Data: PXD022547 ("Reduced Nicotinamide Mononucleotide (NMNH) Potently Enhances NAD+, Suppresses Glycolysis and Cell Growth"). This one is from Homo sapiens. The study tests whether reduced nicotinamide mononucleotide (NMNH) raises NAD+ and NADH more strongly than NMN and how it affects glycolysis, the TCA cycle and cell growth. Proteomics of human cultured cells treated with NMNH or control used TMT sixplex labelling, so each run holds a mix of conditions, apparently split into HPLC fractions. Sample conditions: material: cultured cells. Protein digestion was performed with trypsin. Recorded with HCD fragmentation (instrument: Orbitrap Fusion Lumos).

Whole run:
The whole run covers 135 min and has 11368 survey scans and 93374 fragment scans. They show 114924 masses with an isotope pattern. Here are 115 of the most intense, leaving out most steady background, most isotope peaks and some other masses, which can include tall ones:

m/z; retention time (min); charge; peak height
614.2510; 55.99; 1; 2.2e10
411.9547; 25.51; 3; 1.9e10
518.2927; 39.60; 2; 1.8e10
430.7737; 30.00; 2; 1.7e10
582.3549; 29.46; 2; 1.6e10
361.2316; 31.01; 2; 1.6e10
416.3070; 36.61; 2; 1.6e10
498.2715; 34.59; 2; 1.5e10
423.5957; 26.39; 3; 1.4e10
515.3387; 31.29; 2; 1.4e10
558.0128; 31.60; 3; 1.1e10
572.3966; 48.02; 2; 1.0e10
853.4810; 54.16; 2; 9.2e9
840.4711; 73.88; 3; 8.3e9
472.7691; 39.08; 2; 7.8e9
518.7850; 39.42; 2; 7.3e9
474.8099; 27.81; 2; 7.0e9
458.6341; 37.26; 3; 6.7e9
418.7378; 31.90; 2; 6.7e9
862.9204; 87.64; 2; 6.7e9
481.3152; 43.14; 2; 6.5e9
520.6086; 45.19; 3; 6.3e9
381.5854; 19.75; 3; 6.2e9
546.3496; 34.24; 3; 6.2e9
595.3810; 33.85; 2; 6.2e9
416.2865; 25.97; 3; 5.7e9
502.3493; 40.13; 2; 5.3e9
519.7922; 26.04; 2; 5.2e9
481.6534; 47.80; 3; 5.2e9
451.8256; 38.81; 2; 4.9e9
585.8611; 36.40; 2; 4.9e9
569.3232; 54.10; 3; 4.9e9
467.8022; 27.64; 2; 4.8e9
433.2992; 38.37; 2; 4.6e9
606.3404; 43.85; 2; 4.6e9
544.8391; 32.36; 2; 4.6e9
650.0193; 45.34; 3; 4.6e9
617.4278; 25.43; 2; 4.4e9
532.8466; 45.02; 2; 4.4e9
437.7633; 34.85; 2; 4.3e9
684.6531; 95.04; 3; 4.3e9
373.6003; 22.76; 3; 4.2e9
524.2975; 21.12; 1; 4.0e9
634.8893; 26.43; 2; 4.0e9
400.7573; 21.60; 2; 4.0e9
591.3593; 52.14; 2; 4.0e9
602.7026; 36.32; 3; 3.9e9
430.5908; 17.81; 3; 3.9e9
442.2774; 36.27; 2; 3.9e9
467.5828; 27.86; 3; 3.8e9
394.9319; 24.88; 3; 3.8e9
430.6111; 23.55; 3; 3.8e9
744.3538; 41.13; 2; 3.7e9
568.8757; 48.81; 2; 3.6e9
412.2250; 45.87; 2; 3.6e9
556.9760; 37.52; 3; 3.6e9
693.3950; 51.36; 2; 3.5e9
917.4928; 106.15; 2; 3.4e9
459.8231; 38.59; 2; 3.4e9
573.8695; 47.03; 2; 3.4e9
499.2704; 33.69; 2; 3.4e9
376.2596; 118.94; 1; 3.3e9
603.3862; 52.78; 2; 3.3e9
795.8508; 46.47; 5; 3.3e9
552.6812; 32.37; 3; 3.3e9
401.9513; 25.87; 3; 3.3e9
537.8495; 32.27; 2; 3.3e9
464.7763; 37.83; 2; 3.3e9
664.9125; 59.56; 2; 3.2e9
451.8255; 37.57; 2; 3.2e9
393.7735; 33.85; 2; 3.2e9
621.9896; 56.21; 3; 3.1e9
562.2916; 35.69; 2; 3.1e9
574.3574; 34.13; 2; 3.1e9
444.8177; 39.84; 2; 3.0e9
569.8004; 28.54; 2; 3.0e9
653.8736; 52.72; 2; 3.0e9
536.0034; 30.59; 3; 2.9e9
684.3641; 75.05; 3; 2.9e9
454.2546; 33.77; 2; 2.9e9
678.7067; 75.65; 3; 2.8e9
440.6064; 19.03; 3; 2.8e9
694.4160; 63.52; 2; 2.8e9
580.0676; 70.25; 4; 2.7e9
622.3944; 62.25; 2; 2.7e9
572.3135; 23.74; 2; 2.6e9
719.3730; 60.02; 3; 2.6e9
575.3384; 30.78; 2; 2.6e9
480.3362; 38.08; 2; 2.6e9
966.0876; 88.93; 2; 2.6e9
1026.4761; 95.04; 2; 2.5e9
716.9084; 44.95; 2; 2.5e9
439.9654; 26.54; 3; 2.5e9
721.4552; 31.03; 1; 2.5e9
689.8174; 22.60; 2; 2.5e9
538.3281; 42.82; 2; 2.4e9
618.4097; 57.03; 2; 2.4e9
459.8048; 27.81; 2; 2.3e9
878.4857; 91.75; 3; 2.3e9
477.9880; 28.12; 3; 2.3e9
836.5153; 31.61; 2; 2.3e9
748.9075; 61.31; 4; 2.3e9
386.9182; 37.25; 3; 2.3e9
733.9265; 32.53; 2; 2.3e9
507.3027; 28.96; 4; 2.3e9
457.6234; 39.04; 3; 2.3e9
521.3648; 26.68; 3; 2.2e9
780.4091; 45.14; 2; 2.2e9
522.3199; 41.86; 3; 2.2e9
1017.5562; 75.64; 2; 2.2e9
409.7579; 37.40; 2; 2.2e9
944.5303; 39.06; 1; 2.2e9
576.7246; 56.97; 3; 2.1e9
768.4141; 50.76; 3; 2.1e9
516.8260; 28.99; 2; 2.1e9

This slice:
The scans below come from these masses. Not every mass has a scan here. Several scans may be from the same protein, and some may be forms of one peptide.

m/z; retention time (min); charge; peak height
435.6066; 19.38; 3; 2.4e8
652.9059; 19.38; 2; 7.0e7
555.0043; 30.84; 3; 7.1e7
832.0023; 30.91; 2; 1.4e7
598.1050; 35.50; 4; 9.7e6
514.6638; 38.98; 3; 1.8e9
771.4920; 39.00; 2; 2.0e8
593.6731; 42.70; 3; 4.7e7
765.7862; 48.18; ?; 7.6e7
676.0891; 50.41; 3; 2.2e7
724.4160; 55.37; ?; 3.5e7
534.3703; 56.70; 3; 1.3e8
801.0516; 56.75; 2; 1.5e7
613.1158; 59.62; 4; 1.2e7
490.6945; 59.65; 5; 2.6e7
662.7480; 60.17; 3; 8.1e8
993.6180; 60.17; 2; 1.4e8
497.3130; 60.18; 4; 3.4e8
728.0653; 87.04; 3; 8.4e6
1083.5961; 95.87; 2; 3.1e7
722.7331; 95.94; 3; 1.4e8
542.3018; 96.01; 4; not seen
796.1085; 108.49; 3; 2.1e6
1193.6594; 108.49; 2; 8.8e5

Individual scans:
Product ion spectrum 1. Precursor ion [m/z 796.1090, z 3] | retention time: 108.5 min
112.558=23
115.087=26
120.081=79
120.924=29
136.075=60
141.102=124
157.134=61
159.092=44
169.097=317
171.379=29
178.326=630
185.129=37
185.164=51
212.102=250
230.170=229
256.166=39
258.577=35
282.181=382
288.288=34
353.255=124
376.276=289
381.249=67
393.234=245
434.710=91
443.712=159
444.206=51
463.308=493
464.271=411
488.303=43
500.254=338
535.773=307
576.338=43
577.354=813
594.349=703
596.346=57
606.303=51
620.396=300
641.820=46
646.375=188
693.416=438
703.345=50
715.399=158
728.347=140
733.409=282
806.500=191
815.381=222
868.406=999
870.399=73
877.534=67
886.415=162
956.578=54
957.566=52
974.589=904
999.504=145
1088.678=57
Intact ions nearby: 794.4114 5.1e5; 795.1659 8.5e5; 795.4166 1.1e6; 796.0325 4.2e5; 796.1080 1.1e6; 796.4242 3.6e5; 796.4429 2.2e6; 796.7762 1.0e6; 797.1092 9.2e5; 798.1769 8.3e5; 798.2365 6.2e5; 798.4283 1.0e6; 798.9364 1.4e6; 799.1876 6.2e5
Call: [+229.1629]-YAIC[+47.9847]SALAASALPALVMSK[+229.1629] (fairly confident)
Fragment matches: b6-H2O 868.41, y7 974.59, b3 577.35, y3 594.35, y2 463.31, y4 693.42, b2 464.27, internal ALP 282.18, internal PA 169.10, y1 376.28, b1 393.23, intact tag 230.17, b5 815.38, y5 806.50, b6 886.42, b7 999.50, b4 728.35, internal PA-CO 141.10, internal PALV 381.25, y6 877.53, internal AI-CO 157.13, Y immonium 136.08, y7-H2O 956.58, y7-NH3 957.57, y3-H2O 576.34, internal ALA 256.17, internal AI 185.13

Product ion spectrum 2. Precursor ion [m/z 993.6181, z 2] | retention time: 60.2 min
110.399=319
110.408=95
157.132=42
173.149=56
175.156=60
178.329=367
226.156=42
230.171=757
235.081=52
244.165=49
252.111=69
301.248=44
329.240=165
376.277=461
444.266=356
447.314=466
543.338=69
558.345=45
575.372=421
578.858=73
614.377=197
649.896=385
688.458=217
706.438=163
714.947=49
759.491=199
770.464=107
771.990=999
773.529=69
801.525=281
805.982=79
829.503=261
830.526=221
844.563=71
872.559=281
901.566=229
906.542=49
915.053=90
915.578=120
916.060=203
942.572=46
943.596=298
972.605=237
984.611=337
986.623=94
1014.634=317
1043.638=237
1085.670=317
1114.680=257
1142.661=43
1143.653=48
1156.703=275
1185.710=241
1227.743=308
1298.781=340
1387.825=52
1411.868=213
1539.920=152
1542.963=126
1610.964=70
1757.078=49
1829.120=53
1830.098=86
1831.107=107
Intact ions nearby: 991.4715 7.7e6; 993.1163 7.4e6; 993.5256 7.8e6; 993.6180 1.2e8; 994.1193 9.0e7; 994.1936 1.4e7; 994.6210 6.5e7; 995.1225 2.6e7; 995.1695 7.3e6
Call: [+229.1629]-VDK[+229.1629]AAAAAAALQAK[+229.1629] (confident)
Fragment matches: y12++ 771.99, intact tag 230.17, y2 447.31, y1 376.28, y3 575.37, b10++ 649.90, b2 444.27, b10 1298.78, prec-H2O++ 984.61, b7 1085.67, b6 1014.63, b9 1227.74, b5 943.60, b3 801.53, b4 872.56, b8 1156.70, y13++ 829.50, y10 1114.68, y11 1185.71, y8 972.61, y9 1043.64, y7 901.57, y6 830.53, y4 688.46, b11 1411.87, y5 759.49, b9++ 614.38, b1 329.24, b11++ 706.44, b12 1539.92, y12 1542.96, b12++ 770.46, b13++ 805.98, b8++ 578.86, a4 844.56, b13 1610.96, a3 773.53, b7++ 543.34, y3-NH3 558.35, a1 301.25

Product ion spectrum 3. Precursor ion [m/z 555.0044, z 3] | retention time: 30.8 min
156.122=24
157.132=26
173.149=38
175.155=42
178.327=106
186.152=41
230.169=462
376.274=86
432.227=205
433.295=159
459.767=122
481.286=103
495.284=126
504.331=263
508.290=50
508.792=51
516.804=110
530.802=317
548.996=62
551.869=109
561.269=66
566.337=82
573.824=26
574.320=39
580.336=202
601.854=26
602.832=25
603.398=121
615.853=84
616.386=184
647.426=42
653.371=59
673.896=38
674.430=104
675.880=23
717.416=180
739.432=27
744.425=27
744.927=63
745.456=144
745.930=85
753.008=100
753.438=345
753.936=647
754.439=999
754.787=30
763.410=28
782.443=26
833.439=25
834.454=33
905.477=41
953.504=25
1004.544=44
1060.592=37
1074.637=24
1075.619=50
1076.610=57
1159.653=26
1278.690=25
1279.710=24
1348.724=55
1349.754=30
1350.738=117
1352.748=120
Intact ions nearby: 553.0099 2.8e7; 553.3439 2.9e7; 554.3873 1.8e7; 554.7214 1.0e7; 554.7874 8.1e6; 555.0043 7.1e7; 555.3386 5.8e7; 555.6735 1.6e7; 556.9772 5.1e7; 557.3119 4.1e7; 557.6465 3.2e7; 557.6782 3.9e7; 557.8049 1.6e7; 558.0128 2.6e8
Call: [+229.1629]-SDEK[+229.1629]AAVAGK[+229.1629] (confident)
Fragment matches: intact tag 230.17, b6++ 530.80, y3 504.33, b2 432.23, b7++ 580.34, y8++ 616.39, y2 433.30, b5++ 495.28, b4++ 459.77, y4 603.40, y7++ 551.87, y5 674.43, y1 376.27, b8++ 615.85, b3 561.27, prec-H2O+++ 549.00, y9++ 673.90, b6 1060.59, b7 1159.65

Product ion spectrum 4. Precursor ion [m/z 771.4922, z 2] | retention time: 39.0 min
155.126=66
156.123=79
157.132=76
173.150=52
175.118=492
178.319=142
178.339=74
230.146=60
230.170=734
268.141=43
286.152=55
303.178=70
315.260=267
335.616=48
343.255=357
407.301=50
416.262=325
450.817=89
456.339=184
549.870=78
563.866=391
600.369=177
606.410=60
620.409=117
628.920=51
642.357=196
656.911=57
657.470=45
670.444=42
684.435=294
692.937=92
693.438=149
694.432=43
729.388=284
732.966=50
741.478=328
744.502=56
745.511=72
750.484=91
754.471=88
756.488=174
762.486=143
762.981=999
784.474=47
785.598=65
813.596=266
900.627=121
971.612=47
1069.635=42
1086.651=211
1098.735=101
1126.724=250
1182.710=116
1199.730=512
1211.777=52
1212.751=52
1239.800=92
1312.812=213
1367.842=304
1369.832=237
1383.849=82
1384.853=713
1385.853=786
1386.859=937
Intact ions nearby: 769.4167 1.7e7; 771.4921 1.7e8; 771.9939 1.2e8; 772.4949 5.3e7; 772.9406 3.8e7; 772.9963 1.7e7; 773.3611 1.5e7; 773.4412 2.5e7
Call: [+229.1629]-ILK[+229.1629]SPEIQR (confident)
Fragment matches: prec-NH3++ 762.98, intact tag 230.17, y8 1199.73, y1 175.12, b6++ 563.87, b1 343.26, y3 416.26, b8++ 684.44, y6 729.39, a1 315.26, b3 813.60, b6 1126.72, y7 1086.65, y5 642.36, b2 456.34, y8++ 600.37, prec-H2O++ 762.49, b4 900.63, b7++ 620.41, y8-NH3 1182.71, a6 1098.74, b7 1239.80, b4++ 450.82, y2 303.18, a3 785.60, y2-NH3 286.15

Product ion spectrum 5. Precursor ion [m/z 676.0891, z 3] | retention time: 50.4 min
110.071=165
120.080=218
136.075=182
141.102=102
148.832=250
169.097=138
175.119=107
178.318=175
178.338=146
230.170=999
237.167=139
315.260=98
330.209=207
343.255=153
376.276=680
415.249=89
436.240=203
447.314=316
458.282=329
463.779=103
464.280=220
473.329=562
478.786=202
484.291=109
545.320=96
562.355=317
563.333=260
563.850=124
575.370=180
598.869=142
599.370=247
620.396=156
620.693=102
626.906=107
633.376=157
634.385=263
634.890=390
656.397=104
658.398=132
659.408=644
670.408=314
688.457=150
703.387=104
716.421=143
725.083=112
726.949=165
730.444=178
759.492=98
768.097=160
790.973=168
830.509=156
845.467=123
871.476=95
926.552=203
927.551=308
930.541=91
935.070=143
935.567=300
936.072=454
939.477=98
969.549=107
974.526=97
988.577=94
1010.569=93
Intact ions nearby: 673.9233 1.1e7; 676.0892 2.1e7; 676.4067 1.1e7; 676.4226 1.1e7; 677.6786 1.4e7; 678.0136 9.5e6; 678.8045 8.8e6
Relative to scan 2, the neutral mass is about 40.02 Da heavier. Shared peaks include scan 2's y1, y2, y3, y4 and y5. Shifted by that mass, divided by the ion's charge: that scan's b2 to 484.29 (b4 here), b8++ to 598.87 (b10++ here), b9++ to 634.39 (b11++ here).
Call: LRVDK[+229.1629]AAAAAAALQAK[+229.1629] (fairly confident)
Fragment matches: intact tag 230.17, y1 376.28, b11++ isotope 634.89, y2 447.31, prec-NH3+++ 670.41, b11++ 634.39, y3 575.37, y4 688.46, b10++ 598.87, b4 484.29, y5 759.49

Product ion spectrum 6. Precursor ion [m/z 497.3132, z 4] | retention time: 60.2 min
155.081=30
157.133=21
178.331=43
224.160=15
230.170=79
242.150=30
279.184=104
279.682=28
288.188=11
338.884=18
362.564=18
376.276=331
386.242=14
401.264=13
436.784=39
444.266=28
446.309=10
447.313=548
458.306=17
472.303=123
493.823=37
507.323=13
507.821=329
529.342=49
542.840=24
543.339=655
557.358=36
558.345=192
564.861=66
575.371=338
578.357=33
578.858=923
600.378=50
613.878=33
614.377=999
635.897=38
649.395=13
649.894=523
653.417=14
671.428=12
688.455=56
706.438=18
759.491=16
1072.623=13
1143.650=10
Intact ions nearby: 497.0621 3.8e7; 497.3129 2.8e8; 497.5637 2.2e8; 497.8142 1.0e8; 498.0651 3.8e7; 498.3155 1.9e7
Same neutral mass as scan 2, at another charge and at about the same time. Recurring here: that scan's b9++, b10++, b11++, y1, y2, y3, y4 and y5.
Call: [+229.1629]-VDK[+229.1629]AAAAAAALQAK[+229.1629] (confident)
Fragment matches: b9++ 614.38, b8++ 578.86, b7++ 543.34, y2 447.31, b10++ 649.89, y3 575.37, y1 376.28, b6++ 507.82, y3-NH3 558.35, b5++ 472.30, intact tag 230.17, y4 688.46, b4++ 436.78, y3-H2O 557.36, internal LQ 242.15, b2 444.27, b11++ 706.44, y5 759.49, y2++ 224.16, b3++ 401.26, y4-NH3 671.43, y3++ 288.19

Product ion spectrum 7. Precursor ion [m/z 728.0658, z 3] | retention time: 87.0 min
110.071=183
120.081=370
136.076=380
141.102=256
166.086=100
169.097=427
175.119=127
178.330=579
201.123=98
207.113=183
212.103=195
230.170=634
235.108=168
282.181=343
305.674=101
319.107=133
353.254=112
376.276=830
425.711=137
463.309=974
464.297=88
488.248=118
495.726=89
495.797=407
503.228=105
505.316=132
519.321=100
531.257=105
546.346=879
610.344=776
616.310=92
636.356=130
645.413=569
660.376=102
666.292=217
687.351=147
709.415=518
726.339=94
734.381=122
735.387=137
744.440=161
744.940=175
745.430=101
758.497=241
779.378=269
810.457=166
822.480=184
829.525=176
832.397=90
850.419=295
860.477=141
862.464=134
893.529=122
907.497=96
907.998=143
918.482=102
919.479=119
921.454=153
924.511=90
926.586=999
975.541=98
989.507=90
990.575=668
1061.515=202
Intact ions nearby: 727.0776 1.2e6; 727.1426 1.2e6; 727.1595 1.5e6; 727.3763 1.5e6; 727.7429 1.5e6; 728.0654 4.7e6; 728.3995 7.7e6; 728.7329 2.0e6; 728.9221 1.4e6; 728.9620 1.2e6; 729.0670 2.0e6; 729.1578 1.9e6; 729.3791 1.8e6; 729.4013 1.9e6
Call: YAIC[+57.0215]SALAASALPALVM[+15.9949]SK[+229.1629] (confident)
Fragment matches: y7-CH4SO 926.59, y2 463.31, y3-CH4SO 546.35, y1 376.28, y3 610.34, y7 990.58, intact tag 230.17, y4-CH4SO 645.41, y4 709.42, internal PA 169.10, y7++ 495.80, Y immonium 136.08, internal ALP 282.18, b8 850.42, b7 779.38, internal PA-CO 141.10, y5-CH4SO 758.50, b6 666.29, b11-H2O 1061.52, a2 207.11, b2 235.11, b9 921.45, internal C[+57.0215]SA 319.11, y6 893.53, y3++ 305.67, b8-H2O 832.40

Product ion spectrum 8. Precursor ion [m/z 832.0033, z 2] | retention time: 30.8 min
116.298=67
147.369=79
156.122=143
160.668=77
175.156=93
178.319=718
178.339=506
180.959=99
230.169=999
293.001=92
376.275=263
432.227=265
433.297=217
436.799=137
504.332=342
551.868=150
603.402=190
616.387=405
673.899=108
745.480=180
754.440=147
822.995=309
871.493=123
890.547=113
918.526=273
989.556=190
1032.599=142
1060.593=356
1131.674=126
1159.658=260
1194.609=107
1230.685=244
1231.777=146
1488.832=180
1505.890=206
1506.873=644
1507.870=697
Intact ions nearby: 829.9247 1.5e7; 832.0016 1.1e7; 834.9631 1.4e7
Same neutral mass as scan 3, at another charge and at about the same time. The peaks in common include scan 3's b7, y1, y2, y3, y4, y7++, y8++ and y9++.
Call: [+229.1629]-SDEK[+229.1629]AAVAGK[+229.1629] (confident)
Fragment matches: intact tag 230.17, y8++ 616.39, b6 1060.59, y3 504.33, prec-H2O++ 823.00, b4 918.53, b2 432.23, y1 376.28, b7 1159.66, b8 1230.69, y2 433.30, y4 603.40, b5 989.56, y6 745.48, y7++ 551.87, y8 1231.78, a6 1032.60, a7 1131.67, y9++ 673.90

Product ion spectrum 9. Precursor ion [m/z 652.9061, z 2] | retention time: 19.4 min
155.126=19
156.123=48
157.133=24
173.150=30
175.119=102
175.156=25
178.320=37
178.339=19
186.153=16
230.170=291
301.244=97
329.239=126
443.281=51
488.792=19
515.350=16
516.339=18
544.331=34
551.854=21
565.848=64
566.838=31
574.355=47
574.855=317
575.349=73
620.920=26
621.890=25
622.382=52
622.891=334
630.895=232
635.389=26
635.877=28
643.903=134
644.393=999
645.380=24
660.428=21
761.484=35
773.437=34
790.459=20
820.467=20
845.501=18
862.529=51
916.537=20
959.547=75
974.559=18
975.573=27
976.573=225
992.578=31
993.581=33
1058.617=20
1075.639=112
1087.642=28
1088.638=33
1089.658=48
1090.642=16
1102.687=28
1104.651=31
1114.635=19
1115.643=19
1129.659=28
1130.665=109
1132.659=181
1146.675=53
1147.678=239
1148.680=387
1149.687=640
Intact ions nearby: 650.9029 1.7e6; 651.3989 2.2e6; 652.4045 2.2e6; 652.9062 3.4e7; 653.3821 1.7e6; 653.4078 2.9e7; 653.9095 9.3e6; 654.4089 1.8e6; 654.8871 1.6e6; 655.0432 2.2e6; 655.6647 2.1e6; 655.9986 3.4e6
Call: [+229.1629]-VNTTQK[+229.1629]R (confident)
Fragment matches: prec-NH3++ 644.39, intact tag 230.17, y6 976.57, prec-H2O++ 643.90, b1 329.24, y1 175.12, a1 301.24, y6-NH3 959.55, b6++ 565.85, y5 862.53, b2 443.28, y4 761.48, b5 773.44, b3 544.33, b4 645.38, y3 660.43, y6++ 488.79, a3 516.34, y5-NH3 845.50, y2-NH3 515.35

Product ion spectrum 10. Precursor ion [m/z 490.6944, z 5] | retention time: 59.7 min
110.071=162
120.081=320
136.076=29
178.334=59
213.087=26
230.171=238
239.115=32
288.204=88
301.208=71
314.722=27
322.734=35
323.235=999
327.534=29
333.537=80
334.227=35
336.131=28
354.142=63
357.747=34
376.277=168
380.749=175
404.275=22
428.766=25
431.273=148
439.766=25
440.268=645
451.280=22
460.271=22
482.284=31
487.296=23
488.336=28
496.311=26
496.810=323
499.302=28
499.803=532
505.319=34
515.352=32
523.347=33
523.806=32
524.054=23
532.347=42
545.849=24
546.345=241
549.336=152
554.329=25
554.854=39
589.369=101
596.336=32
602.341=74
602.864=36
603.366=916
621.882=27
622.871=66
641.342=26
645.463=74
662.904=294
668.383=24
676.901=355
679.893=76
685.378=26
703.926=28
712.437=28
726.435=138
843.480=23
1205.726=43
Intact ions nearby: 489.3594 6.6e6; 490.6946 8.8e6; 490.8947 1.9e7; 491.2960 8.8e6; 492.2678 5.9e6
Call: [+229.1629]-APIRPDIVNFVHTN[+0.9840]LRK[+229.1629] (confident)
Fragment matches: y3++ 323.24, b9++ 603.37, b6++ 440.27, y6++ 499.80, b10++ 676.90, b7++ 496.81, F immonium 120.08, b8++ 546.35, intact tag 230.17, y4++ 380.75, y1 376.28, H immonium 110.07, y7++ 549.34, y5++ 431.27, b11++ 726.44, y6+++ 333.54, y9++ 679.89, b14+++ 602.34, y3 645.46, b1 301.21, y8++ 622.87, internal HTN[+0.9840] 354.14, b9 1205.73, b4++ 334.23, internal HT 239.12, y2-NH3 515.35, internal HTN[+0.9840]-H2O 336.13, y3-NH3++ 314.72, internal PD 213.09, b10-NH3++ 668.38, y12++ 843.48, prec-NH3^5 487.30

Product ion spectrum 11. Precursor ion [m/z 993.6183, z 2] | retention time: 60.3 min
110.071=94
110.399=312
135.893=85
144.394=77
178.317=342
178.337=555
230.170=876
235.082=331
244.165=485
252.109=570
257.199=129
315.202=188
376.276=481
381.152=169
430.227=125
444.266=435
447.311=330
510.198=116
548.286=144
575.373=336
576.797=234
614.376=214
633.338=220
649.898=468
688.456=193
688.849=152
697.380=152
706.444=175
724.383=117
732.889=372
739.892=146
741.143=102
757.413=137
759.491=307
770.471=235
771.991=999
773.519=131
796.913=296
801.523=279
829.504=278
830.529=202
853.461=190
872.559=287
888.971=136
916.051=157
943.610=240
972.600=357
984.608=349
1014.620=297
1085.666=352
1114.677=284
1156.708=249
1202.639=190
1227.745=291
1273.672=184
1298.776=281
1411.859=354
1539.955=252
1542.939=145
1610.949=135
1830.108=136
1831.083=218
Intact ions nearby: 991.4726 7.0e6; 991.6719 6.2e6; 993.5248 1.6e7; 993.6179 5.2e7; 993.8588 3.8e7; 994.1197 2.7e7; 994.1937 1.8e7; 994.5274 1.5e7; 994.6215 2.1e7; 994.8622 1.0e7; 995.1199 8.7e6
Same precursor as scan 2 and at about the same time. Shared peaks include that scan's y3, y4, y5, y6, y8, y10, y12++ and y13++.
Call: [+229.1629]-VDK[+229.1629]AAAAAAALQAK[+229.1629] (confident)
Fragment matches: y12++ 771.99, intact tag 230.17, y1 376.28, b10++ 649.90, b2 444.27, y8 972.60, b11 1411.86, b7 1085.67, prec-H2O++ 984.61, y3 575.37, y2 447.31, y5 759.49, b6 1014.62, b9 1227.75, b4 872.56, y10 1114.68, b10 1298.78, b3 801.52, y13++ 829.50, b8 1156.71, b5 943.61, b12++ 770.47, b9++ 614.38, y6 830.53, y4 688.46, b11++ 706.44, b13 1610.95, a3 773.52

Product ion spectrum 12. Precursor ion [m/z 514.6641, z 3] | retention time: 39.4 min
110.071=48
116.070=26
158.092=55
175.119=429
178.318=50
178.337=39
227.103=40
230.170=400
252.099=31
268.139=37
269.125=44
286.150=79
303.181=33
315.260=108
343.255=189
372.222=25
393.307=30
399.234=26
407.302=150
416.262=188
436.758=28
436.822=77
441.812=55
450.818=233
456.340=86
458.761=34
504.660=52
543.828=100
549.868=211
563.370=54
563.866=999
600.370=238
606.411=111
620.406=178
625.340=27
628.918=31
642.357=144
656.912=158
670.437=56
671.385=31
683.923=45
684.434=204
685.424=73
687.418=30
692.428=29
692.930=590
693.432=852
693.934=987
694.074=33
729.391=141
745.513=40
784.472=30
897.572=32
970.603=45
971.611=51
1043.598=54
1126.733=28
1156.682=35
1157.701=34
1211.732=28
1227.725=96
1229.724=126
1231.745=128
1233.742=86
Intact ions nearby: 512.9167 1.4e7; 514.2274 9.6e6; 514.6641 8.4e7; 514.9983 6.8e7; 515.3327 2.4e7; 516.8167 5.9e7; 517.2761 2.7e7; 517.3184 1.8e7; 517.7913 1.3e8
Same neutral mass as scan 4, at another charge and at about the same time. Shared peaks include scan 4's b7++, b8++, y1, y2, y3, y5, y6 and y8++.
Call: [+229.1629]-ILK[+229.1629]SPEIQR (confident)
Fragment matches: b6++ 563.87, y1 175.12, intact tag 230.17, y8++ 600.37, b4++ 450.82, b8++ 684.43, b1 343.26, y3 416.26, b7++ 620.41, b3++ 407.30, y5 642.36, y6 729.39, a1 315.26, y7++ 543.83, b2 456.34, y2-NH3 286.15, y1-NH3 158.09, b4-H2O++ 441.81, internal PE 227.10, y2 303.18, b6 1126.73, y3-NH3 399.23

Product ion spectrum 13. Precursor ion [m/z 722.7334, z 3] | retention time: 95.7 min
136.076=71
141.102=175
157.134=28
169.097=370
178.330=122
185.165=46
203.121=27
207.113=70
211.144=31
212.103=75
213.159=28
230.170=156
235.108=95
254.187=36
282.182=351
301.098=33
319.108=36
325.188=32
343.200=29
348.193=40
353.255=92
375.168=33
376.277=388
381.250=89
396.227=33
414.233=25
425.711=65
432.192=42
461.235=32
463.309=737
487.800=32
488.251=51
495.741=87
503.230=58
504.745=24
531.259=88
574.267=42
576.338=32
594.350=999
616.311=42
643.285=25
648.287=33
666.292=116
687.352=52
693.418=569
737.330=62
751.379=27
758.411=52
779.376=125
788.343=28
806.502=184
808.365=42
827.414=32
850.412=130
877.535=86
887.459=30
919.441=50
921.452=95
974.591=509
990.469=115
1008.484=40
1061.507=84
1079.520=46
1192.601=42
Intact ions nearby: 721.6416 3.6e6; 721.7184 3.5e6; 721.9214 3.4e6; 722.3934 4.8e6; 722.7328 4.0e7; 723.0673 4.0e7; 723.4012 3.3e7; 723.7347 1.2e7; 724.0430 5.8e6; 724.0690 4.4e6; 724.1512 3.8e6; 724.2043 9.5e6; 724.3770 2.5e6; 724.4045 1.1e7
Compared with scan 7, the neutral mass is about 16.00 Da lighter. The peaks in common include that scan's b2, b6, b7, b8, b9, y1 and y2. Moved by the same mass, divided by the ion's charge: scan 7's y3 to 594.35, y4 to 693.42, y6 to 877.54, y7 to 974.59, y7++ to 487.80.
Call: YAIC[+57.0215]SALAASALPALVMSK[+229.1629] (confident)
Fragment matches: y3 594.35, y2 463.31, y4 693.42, y7 974.59, y1 376.28, internal PA 169.10, internal ALP 282.18, y5 806.50, internal PA-CO 141.10, intact tag 230.17, b8 850.41, b7 779.38, b6 666.29, b10-H2O 990.47, b2 235.11, b9 921.45, internal PALV 381.25, y6 877.54, b11-H2O 1061.51, Y immonium 136.08, a2 207.11, b11 1079.52, internal LV-CO 185.17, internal AIC[+57.0215]S 432.19, b12 1192.60, b10 1008.48, b3 348.19, internal C[+57.0215]SA 319.11, internal C[+57.0215]SA-H2O 301.10, b6-H2O 648.29, y3-H2O 576.34, y7++ 487.80, internal LP 211.14, internal SALA 343.20, internal LV 213.16, a7 751.38

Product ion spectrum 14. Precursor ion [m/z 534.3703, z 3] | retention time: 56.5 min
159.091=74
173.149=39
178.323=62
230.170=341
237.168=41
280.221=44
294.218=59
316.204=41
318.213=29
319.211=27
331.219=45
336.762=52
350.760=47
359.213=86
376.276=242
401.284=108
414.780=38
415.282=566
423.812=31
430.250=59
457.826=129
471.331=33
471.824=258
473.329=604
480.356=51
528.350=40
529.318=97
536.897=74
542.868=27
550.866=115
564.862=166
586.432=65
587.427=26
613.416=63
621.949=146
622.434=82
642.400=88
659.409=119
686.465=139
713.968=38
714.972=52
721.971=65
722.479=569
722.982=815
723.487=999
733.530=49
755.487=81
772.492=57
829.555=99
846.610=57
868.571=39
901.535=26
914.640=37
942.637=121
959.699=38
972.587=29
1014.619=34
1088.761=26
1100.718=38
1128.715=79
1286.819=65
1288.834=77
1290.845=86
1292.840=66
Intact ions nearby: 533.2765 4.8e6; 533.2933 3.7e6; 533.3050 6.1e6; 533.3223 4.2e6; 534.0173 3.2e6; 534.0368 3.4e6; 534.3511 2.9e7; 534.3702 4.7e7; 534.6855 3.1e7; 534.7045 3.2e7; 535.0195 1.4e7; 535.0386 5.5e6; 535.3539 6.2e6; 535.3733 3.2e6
Call: [+229.1629]-EAVLLLK[+229.1629]K[+229.1629] (confident)
Fragment matches: intact tag 230.17, y1 376.28, y7++ 621.95, b3 529.32, b4 642.40, b1 359.21, b5 755.49, y5++ 536.90, y6++ 586.43, b7++ 613.42, b2 430.25, y3 846.61, y4++ 480.36, y2 733.53, a1 331.22, b6 868.57, y4 959.70, y3++ 423.81

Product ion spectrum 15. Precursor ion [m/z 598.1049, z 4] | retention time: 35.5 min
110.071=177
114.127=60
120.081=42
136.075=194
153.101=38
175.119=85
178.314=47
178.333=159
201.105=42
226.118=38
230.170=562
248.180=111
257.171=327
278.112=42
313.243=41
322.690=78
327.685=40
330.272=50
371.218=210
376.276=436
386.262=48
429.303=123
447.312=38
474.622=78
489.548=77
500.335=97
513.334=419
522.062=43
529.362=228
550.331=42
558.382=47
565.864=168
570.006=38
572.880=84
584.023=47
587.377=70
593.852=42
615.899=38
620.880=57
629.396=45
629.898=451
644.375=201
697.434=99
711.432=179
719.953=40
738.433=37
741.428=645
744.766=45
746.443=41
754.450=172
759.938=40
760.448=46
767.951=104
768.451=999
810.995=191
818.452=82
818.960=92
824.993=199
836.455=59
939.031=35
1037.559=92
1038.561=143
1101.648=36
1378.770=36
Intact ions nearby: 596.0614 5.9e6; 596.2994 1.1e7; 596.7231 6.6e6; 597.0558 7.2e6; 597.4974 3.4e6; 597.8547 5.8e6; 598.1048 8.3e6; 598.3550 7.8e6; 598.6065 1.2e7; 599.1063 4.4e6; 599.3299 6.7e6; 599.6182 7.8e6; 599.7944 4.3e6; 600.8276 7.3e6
Call: K[+229.1629]AASLK[+229.1629]SNYNLPMHK[+229.1629] (tentative); [+229.1629]-KAASLK[+229.1629]SNYNLPMHK[+229.1629] (tentative)
Same sequence; the site is what is uncertain.
Fragment matches (top candidate): b10++ 768.45, y4 741.43, intact tag 230.17, b8++ 629.90, y1 376.28, y2 513.33, y2++ 257.17, b6++ 529.36, y4++ 371.22, y3 644.38, b11++ 824.99, Y immonium 136.08, b9++ 711.43, H immonium 110.07, b2 429.30, b3 500.34, b7++ 572.88, b9+++ 474.62, y3++ 322.69, b4 587.38, a1 330.27, internal SLK[+229.1629] 558.38, prec-NH3++++ 593.85, b11+++ 550.33, internal NY 278.11, b10-NH3++ 759.94

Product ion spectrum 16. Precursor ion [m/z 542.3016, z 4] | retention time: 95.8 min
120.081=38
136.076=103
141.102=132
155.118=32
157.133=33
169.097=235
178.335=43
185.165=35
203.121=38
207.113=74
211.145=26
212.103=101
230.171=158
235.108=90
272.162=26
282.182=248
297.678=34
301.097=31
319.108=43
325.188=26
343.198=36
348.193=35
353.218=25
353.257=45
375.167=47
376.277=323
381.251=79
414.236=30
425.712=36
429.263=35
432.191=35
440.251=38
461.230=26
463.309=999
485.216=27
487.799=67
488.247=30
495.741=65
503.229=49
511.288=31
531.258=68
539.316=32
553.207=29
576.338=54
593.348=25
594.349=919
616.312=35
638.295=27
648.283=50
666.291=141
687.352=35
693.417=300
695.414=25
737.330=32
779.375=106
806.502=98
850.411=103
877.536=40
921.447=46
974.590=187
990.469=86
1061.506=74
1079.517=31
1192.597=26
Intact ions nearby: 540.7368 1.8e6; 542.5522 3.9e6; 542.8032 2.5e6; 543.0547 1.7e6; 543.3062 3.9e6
The same neutral mass as scan 13, at another charge and at about the same time. The peaks in common include that scan's y1, y2, y3, y4, y5, y6, y7 and y7++.
Call: YAIC[+57.0215]SALAASALPALVMSK[+229.1629] (confident)
Fragment matches: y2 463.31, y3 594.35, y1 376.28, y4 693.42, internal ALP 282.18, internal PA 169.10, y7 974.59, intact tag 230.17, b6 666.29, internal PA-CO 141.10, b7 779.38, b8 850.41, Y immonium 136.08, y5 806.50, b2 235.11, b10-H2O 990.47, internal PALV 381.25, a2 207.11, b11-H2O 1061.51, y7++ 487.80, y3-H2O 576.34, b6-H2O 648.28, b9 921.45, internal C[+57.0215]SA 319.11, y6 877.54, internal SALA 343.20, b3 348.19, internal AIC[+57.0215]S 432.19, y3++ 297.68, b11 1079.52, internal C[+57.0215]SA-H2O 301.10, a6 638.30, b12 1192.60, internal LP 211.15, internal SAL 272.16, internal ALPA 353.22

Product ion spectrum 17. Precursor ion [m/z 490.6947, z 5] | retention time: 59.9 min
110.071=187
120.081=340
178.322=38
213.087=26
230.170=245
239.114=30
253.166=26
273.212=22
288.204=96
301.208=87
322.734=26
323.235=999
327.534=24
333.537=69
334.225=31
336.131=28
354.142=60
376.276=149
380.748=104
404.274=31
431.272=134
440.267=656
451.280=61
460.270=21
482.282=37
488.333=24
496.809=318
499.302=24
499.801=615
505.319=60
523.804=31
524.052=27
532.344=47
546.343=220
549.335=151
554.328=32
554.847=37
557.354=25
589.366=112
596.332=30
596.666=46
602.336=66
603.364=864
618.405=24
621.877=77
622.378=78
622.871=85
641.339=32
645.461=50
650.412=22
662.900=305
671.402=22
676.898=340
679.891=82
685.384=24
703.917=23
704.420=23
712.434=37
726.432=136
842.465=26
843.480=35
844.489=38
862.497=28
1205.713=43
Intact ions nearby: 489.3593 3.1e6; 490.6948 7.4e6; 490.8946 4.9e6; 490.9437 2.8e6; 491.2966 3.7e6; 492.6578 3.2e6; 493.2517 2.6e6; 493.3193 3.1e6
Same precursor as scan 10 and at about the same time. The peaks in common include scan 10's y4++, y5++, y6++, y6+++, y7++, y8++, y9++ and y12++.
Call: [+229.1629]-APIRPDIVNFVHTN[+0.9840]LRK[+229.1629] (confident)
Fragment matches: y3++ 323.24, b9++ 603.36, b6++ 440.27, y6++ 499.80, F immonium 120.08, b10++ 676.90, b7++ 496.81, intact tag 230.17, b8++ 546.34, H immonium 110.07, y7++ 549.34, y1 376.28, b11++ 726.43, y5++ 431.27, y4++ 380.75, b1 301.21, y8++ 622.87, y9++ 679.89, y6+++ 333.54, b14+++ 602.34, internal HTN[+0.9840] 354.14, y3 645.46, b9 1205.71, y12++ 843.48, b4++ 334.23, internal HT 239.11, internal HTN[+0.9840]-H2O 336.13, b6-NH3 862.50, internal PD 213.09, a1 273.21

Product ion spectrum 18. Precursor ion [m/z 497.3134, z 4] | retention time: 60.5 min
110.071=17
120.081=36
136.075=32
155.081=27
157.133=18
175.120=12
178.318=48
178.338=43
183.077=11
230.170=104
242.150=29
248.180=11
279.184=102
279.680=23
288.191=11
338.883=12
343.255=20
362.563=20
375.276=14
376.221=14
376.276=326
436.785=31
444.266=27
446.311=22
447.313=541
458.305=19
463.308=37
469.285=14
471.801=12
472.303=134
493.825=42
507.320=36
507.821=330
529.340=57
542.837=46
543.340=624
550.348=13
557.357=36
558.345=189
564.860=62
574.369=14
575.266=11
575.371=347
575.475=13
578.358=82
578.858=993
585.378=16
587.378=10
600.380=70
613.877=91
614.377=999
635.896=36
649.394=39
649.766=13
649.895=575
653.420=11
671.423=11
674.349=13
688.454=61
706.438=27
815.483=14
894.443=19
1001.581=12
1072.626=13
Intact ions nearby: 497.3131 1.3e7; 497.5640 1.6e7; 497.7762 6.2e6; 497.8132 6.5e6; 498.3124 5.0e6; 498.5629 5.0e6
The same precursor as scan 6 and at about the same time. Shared peaks include scan 6's b9++, b10++, b11++, y1, y2, y3, y3++ and y4.
Call: [+229.1629]-VDK[+229.1629]AAAAAAALQAK[+229.1629] (confident)
Fragment matches: b9++ 614.38, b8++ 578.86, b7++ 543.34, b10++ 649.90, y2 447.31, y3 575.37, b6++ 507.82, y1 376.28, y3-NH3 558.35, b5++ 472.30, intact tag 230.17, y4 688.45, y3-H2O 557.36, b4++ 436.79, internal LQ 242.15, b2 444.27, b11++ 706.44, y3++ 288.19, y4-NH3 671.42

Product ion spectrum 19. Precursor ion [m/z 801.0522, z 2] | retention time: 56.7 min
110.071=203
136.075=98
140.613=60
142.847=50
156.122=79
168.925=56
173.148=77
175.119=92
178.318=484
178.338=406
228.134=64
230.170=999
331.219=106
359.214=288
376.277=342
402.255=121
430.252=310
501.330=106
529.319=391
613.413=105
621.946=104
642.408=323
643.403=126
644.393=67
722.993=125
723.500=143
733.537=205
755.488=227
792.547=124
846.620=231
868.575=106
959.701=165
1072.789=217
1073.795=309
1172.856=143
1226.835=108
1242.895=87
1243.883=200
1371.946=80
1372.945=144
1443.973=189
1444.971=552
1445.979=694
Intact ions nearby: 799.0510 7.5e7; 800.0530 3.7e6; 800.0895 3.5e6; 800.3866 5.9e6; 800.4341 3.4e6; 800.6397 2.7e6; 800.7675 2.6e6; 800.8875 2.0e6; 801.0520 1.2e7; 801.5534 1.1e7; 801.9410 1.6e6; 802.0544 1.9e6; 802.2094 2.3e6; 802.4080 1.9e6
The same neutral mass as scan 14, at another charge and at about the same time. Shared peaks include that scan's b5, b6, b7++, y1, y2, y3, y4 and y7++.
Call: [+229.1629]-EAVLLLK[+229.1629]K[+229.1629] (confident)
Fragment matches: intact tag 230.17, b3 529.32, y1 376.28, b4 642.41, b2 430.25, b1 359.21, y3 846.62, b5 755.49, y5 1072.79, y2 733.54, y4 959.70, prec-NH3++ 792.55, a2 402.26, b6 868.58, a3 501.33, a1 331.22, b7++ 613.41, y7++ 621.95, y7 1242.90

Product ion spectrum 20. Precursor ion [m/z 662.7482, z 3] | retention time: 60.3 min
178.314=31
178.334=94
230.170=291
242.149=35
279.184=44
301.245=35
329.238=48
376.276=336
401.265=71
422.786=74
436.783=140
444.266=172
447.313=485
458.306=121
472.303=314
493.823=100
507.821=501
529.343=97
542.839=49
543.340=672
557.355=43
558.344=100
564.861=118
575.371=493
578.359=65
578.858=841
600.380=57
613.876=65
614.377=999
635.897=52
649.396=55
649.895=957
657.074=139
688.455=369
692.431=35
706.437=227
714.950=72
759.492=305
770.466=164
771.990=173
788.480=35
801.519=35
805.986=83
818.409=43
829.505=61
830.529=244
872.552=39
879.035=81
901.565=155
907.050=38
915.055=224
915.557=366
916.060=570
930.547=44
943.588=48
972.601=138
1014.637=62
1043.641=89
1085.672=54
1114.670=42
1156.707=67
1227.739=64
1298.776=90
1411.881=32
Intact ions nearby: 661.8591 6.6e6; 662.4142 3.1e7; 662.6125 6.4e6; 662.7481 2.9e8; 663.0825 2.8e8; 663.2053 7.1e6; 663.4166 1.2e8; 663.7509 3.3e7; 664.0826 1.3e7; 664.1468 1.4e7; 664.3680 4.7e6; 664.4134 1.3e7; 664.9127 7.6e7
Same neutral mass as scan 11, in a different charge state and at about the same time. Recurring here: that scan's y3, y4, y5, y6, y8, y10, y12++ and y13++.
Call: [+229.1629]-VDK[+229.1629]AAAAAAALQAK[+229.1629] (confident)
Fragment matches: b9++ 614.38, b10++ 649.90, b8++ 578.86, b7++ 543.34, b6++ 507.82, y3 575.37, y2 447.31, y4 688.46, y1 376.28, b5++ 472.30, y5 759.49, intact tag 230.17, y6 830.53, b11++ 706.44, y12++ 771.99, b2 444.27, b12++ 770.47, y7 901.57, b4++ 436.78, prec-NH3+++ 657.07, y8 972.60, y3-NH3 558.34, b10 1298.78, y9 1043.64, b13++ 805.99, b3++ 401.27, b8 1156.71, b9 1227.74, b6 1014.64, y13++ 829.51, b7 1085.67, b1 329.24, y10 1114.67, b4 872.55, internal LQ 242.15, a1 301.25, b3 801.52

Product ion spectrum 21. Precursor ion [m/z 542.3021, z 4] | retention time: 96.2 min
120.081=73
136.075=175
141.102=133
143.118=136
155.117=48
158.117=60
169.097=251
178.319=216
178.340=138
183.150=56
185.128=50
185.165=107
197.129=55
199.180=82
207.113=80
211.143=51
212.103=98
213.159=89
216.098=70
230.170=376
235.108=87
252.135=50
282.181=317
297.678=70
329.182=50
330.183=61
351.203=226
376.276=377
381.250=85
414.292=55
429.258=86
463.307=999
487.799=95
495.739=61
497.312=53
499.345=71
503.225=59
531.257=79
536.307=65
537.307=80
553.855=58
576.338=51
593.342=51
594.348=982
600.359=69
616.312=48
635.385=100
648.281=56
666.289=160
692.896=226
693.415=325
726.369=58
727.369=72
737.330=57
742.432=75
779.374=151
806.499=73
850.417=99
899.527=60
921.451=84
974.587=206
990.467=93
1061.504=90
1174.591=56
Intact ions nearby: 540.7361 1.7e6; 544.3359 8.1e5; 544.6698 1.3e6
The same neutral mass as scan 13, in a different charge state. Recurring here: scan 13's b9, y1, y2, y3, y4, y5, y7 and y7++.
Call: YAIC[+57.0215]SALAASALPALVMSK[+229.1629] (confident)
Fragment matches: y2 463.31, y3 594.35, y1 376.28, intact tag 230.17, y4 693.42, internal ALP 282.18, internal PA 169.10, y7 974.59, Y immonium 136.08, b6 666.29, b7 779.37, internal PA-CO 141.10, internal LV-CO 185.17, b8 850.42, y7++ 487.80, b10-H2O 990.47, b11-H2O 1061.50, internal LV 213.16, b2 235.11, internal PALV 381.25, b9 921.45, a2 207.11, y5 806.50, y3++ 297.68, b3-H2O 330.18, b12-H2O 1174.59, internal LP-CO 183.15, b6-H2O 648.28, internal LP 211.14, y3-H2O 576.34, internal AI 185.13

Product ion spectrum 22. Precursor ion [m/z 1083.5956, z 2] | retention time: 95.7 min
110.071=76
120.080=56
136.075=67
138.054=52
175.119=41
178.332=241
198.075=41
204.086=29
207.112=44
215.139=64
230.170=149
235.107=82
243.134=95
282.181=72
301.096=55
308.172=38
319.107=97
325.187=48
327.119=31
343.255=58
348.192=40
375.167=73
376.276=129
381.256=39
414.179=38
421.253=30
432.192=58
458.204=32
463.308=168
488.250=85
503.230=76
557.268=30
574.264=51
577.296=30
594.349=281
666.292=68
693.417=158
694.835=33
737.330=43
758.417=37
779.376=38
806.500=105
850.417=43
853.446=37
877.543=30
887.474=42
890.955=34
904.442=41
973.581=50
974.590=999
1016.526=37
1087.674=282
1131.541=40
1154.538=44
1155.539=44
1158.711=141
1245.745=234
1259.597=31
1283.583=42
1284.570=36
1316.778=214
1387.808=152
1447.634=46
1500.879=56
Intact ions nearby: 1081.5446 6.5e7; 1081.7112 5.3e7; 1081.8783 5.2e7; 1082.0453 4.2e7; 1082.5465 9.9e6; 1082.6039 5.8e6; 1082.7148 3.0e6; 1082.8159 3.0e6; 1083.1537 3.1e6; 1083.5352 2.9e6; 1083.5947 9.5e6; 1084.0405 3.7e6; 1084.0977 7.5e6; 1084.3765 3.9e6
Same neutral mass as scan 16, at another charge and at about the same time. The peaks in common include that scan's b8, y1, y2, y3, y4, y5, y6 and y7.
Call: YAIC[+57.0215]SALAASALPALVMSK[+229.1629] (confident)
Fragment matches: y7 974.59, y8 1087.67, y3 594.35, y10 1245.75, y11 1316.78, y2 463.31, y4 693.42, y12 1387.81, intact tag 230.17, y9 1158.71, y1 376.28, y5 806.50, internal C[+57.0215]SA 319.11, b2 235.11, internal ALP 282.18, b6 666.29, Y immonium 136.08, internal AIC[+57.0215]S 432.19, internal C[+57.0215]SA-H2O 301.10, a2 207.11, b8 850.42, b3 348.19, b7 779.38, y6 877.54

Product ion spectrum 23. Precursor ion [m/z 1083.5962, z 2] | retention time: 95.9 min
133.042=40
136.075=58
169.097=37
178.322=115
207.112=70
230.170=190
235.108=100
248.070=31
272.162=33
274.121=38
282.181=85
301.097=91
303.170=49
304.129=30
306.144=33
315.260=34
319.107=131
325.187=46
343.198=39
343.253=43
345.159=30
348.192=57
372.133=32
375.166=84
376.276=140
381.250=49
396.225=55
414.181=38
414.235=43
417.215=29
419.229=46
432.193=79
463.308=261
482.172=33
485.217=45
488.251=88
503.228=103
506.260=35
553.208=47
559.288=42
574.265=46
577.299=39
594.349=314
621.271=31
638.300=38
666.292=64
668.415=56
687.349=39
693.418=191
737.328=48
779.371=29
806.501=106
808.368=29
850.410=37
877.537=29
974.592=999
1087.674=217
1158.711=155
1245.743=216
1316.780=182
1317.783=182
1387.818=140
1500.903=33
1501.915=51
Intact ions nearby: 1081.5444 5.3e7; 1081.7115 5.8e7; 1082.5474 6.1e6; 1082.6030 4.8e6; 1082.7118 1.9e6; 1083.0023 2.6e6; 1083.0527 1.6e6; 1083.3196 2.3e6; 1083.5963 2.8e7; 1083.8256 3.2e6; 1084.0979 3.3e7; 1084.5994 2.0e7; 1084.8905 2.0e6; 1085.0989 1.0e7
Same neutral mass as scan 13, in a different charge state and at about the same time. The peaks in common include scan 13's b8, y1, y2, y3, y4, y5, y6 and y7.
Call: YAIC[+57.0215]SALAASALPALVMSK[+229.1629] (confident)
Fragment matches: y7 974.59, y3 594.35, y2 463.31, y8 1087.67, y10 1245.74, y4 693.42, intact tag 230.17, y11 isotope 1317.78, y11 1316.78, y9 1158.71, y12 1387.82, y1 376.28, internal C[+57.0215]SA 319.11, y5 806.50, b2 235.11, internal C[+57.0215]SA-H2O 301.10, internal ALP 282.18, internal AIC[+57.0215]S 432.19, a2 207.11, b6 666.29, Y immonium 136.08, b3 348.19, y13 isotope 1501.92, internal PALV 381.25, C(cam) immonium 133.04, internal SALA 343.20, internal IC[+57.0215] 274.12, a6 638.30, b8 850.41, internal PA 169.10, y13 1500.90, internal SAL 272.16, internal C[+57.0215]S 248.07, internal AIC[+57.0215] 345.16, y6 877.54, b7 779.37

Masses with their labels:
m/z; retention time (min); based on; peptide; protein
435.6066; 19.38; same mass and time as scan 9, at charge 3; [+229.1629]-VNTTQK[+229.1629]R; RPL4
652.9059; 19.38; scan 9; [+229.1629]-VNTTQK[+229.1629]R; RPL4
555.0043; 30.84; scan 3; [+229.1629]-SDEK[+229.1629]AAVAGK[+229.1629]; RPL4
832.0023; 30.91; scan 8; [+229.1629]-SDEK[+229.1629]AAVAGK[+229.1629]; RPL4
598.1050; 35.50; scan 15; K[+229.1629]AASLK[+229.1629]SNYNLPMHK[+229.1629] (site uncertain); RPL4
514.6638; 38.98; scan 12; [+229.1629]-ILK[+229.1629]SPEIQR; RPL4
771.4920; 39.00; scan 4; [+229.1629]-ILK[+229.1629]SPEIQR; RPL4
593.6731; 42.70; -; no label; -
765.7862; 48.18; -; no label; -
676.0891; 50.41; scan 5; LRVDK[+229.1629]AAAAAAALQAK[+229.1629]; RPL4
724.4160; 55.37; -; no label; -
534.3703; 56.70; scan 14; [+229.1629]-EAVLLLK[+229.1629]K[+229.1629]; RPL4
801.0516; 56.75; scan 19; [+229.1629]-EAVLLLK[+229.1629]K[+229.1629]; RPL4
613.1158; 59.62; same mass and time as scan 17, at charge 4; [+229.1629]-APIRPDIVNFVHTN[+0.9840]LRK[+229.1629]; RPL4
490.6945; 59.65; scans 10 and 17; [+229.1629]-APIRPDIVNFVHTN[+0.9840]LRK[+229.1629]; RPL4
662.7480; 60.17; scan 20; [+229.1629]-VDK[+229.1629]AAAAAAALQAK[+229.1629]; RPL4
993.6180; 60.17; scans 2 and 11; [+229.1629]-VDK[+229.1629]AAAAAAALQAK[+229.1629]; RPL4
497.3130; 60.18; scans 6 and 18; [+229.1629]-VDK[+229.1629]AAAAAAALQAK[+229.1629]; RPL4
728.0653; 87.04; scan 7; YAIC[+57.0215]SALAASALPALVM[+15.9949]SK[+229.1629]; RPL4
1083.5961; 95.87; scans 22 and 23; YAIC[+57.0215]SALAASALPALVMSK[+229.1629]; RPL4
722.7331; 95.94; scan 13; YAIC[+57.0215]SALAASALPALVMSK[+229.1629]; RPL4
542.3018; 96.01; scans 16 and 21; YAIC[+57.0215]SALAASALPALVMSK[+229.1629]; RPL4
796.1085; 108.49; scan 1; [+229.1629]-YAIC[+47.9847]SALAASALPALVMSK[+229.1629]; RPL4
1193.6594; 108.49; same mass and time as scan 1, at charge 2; [+229.1629]-YAIC[+47.9847]SALAASALPALVMSK[+229.1629]; RPL4

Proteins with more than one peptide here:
- Scans 1, 2, 3, 4, 5, 6, 7, 8, 9, 10, 11, 12, 13, 14, 15, 16, 17, 18, 19, 20, 21, 22 and 23: 9 peptides of Large ribosomal subunit protein uL4 (RPL4, P36578). These scans cover residues 30-46, 115-140, 166-173, 269-283, 292-300 and 349-374 of its 427 residues.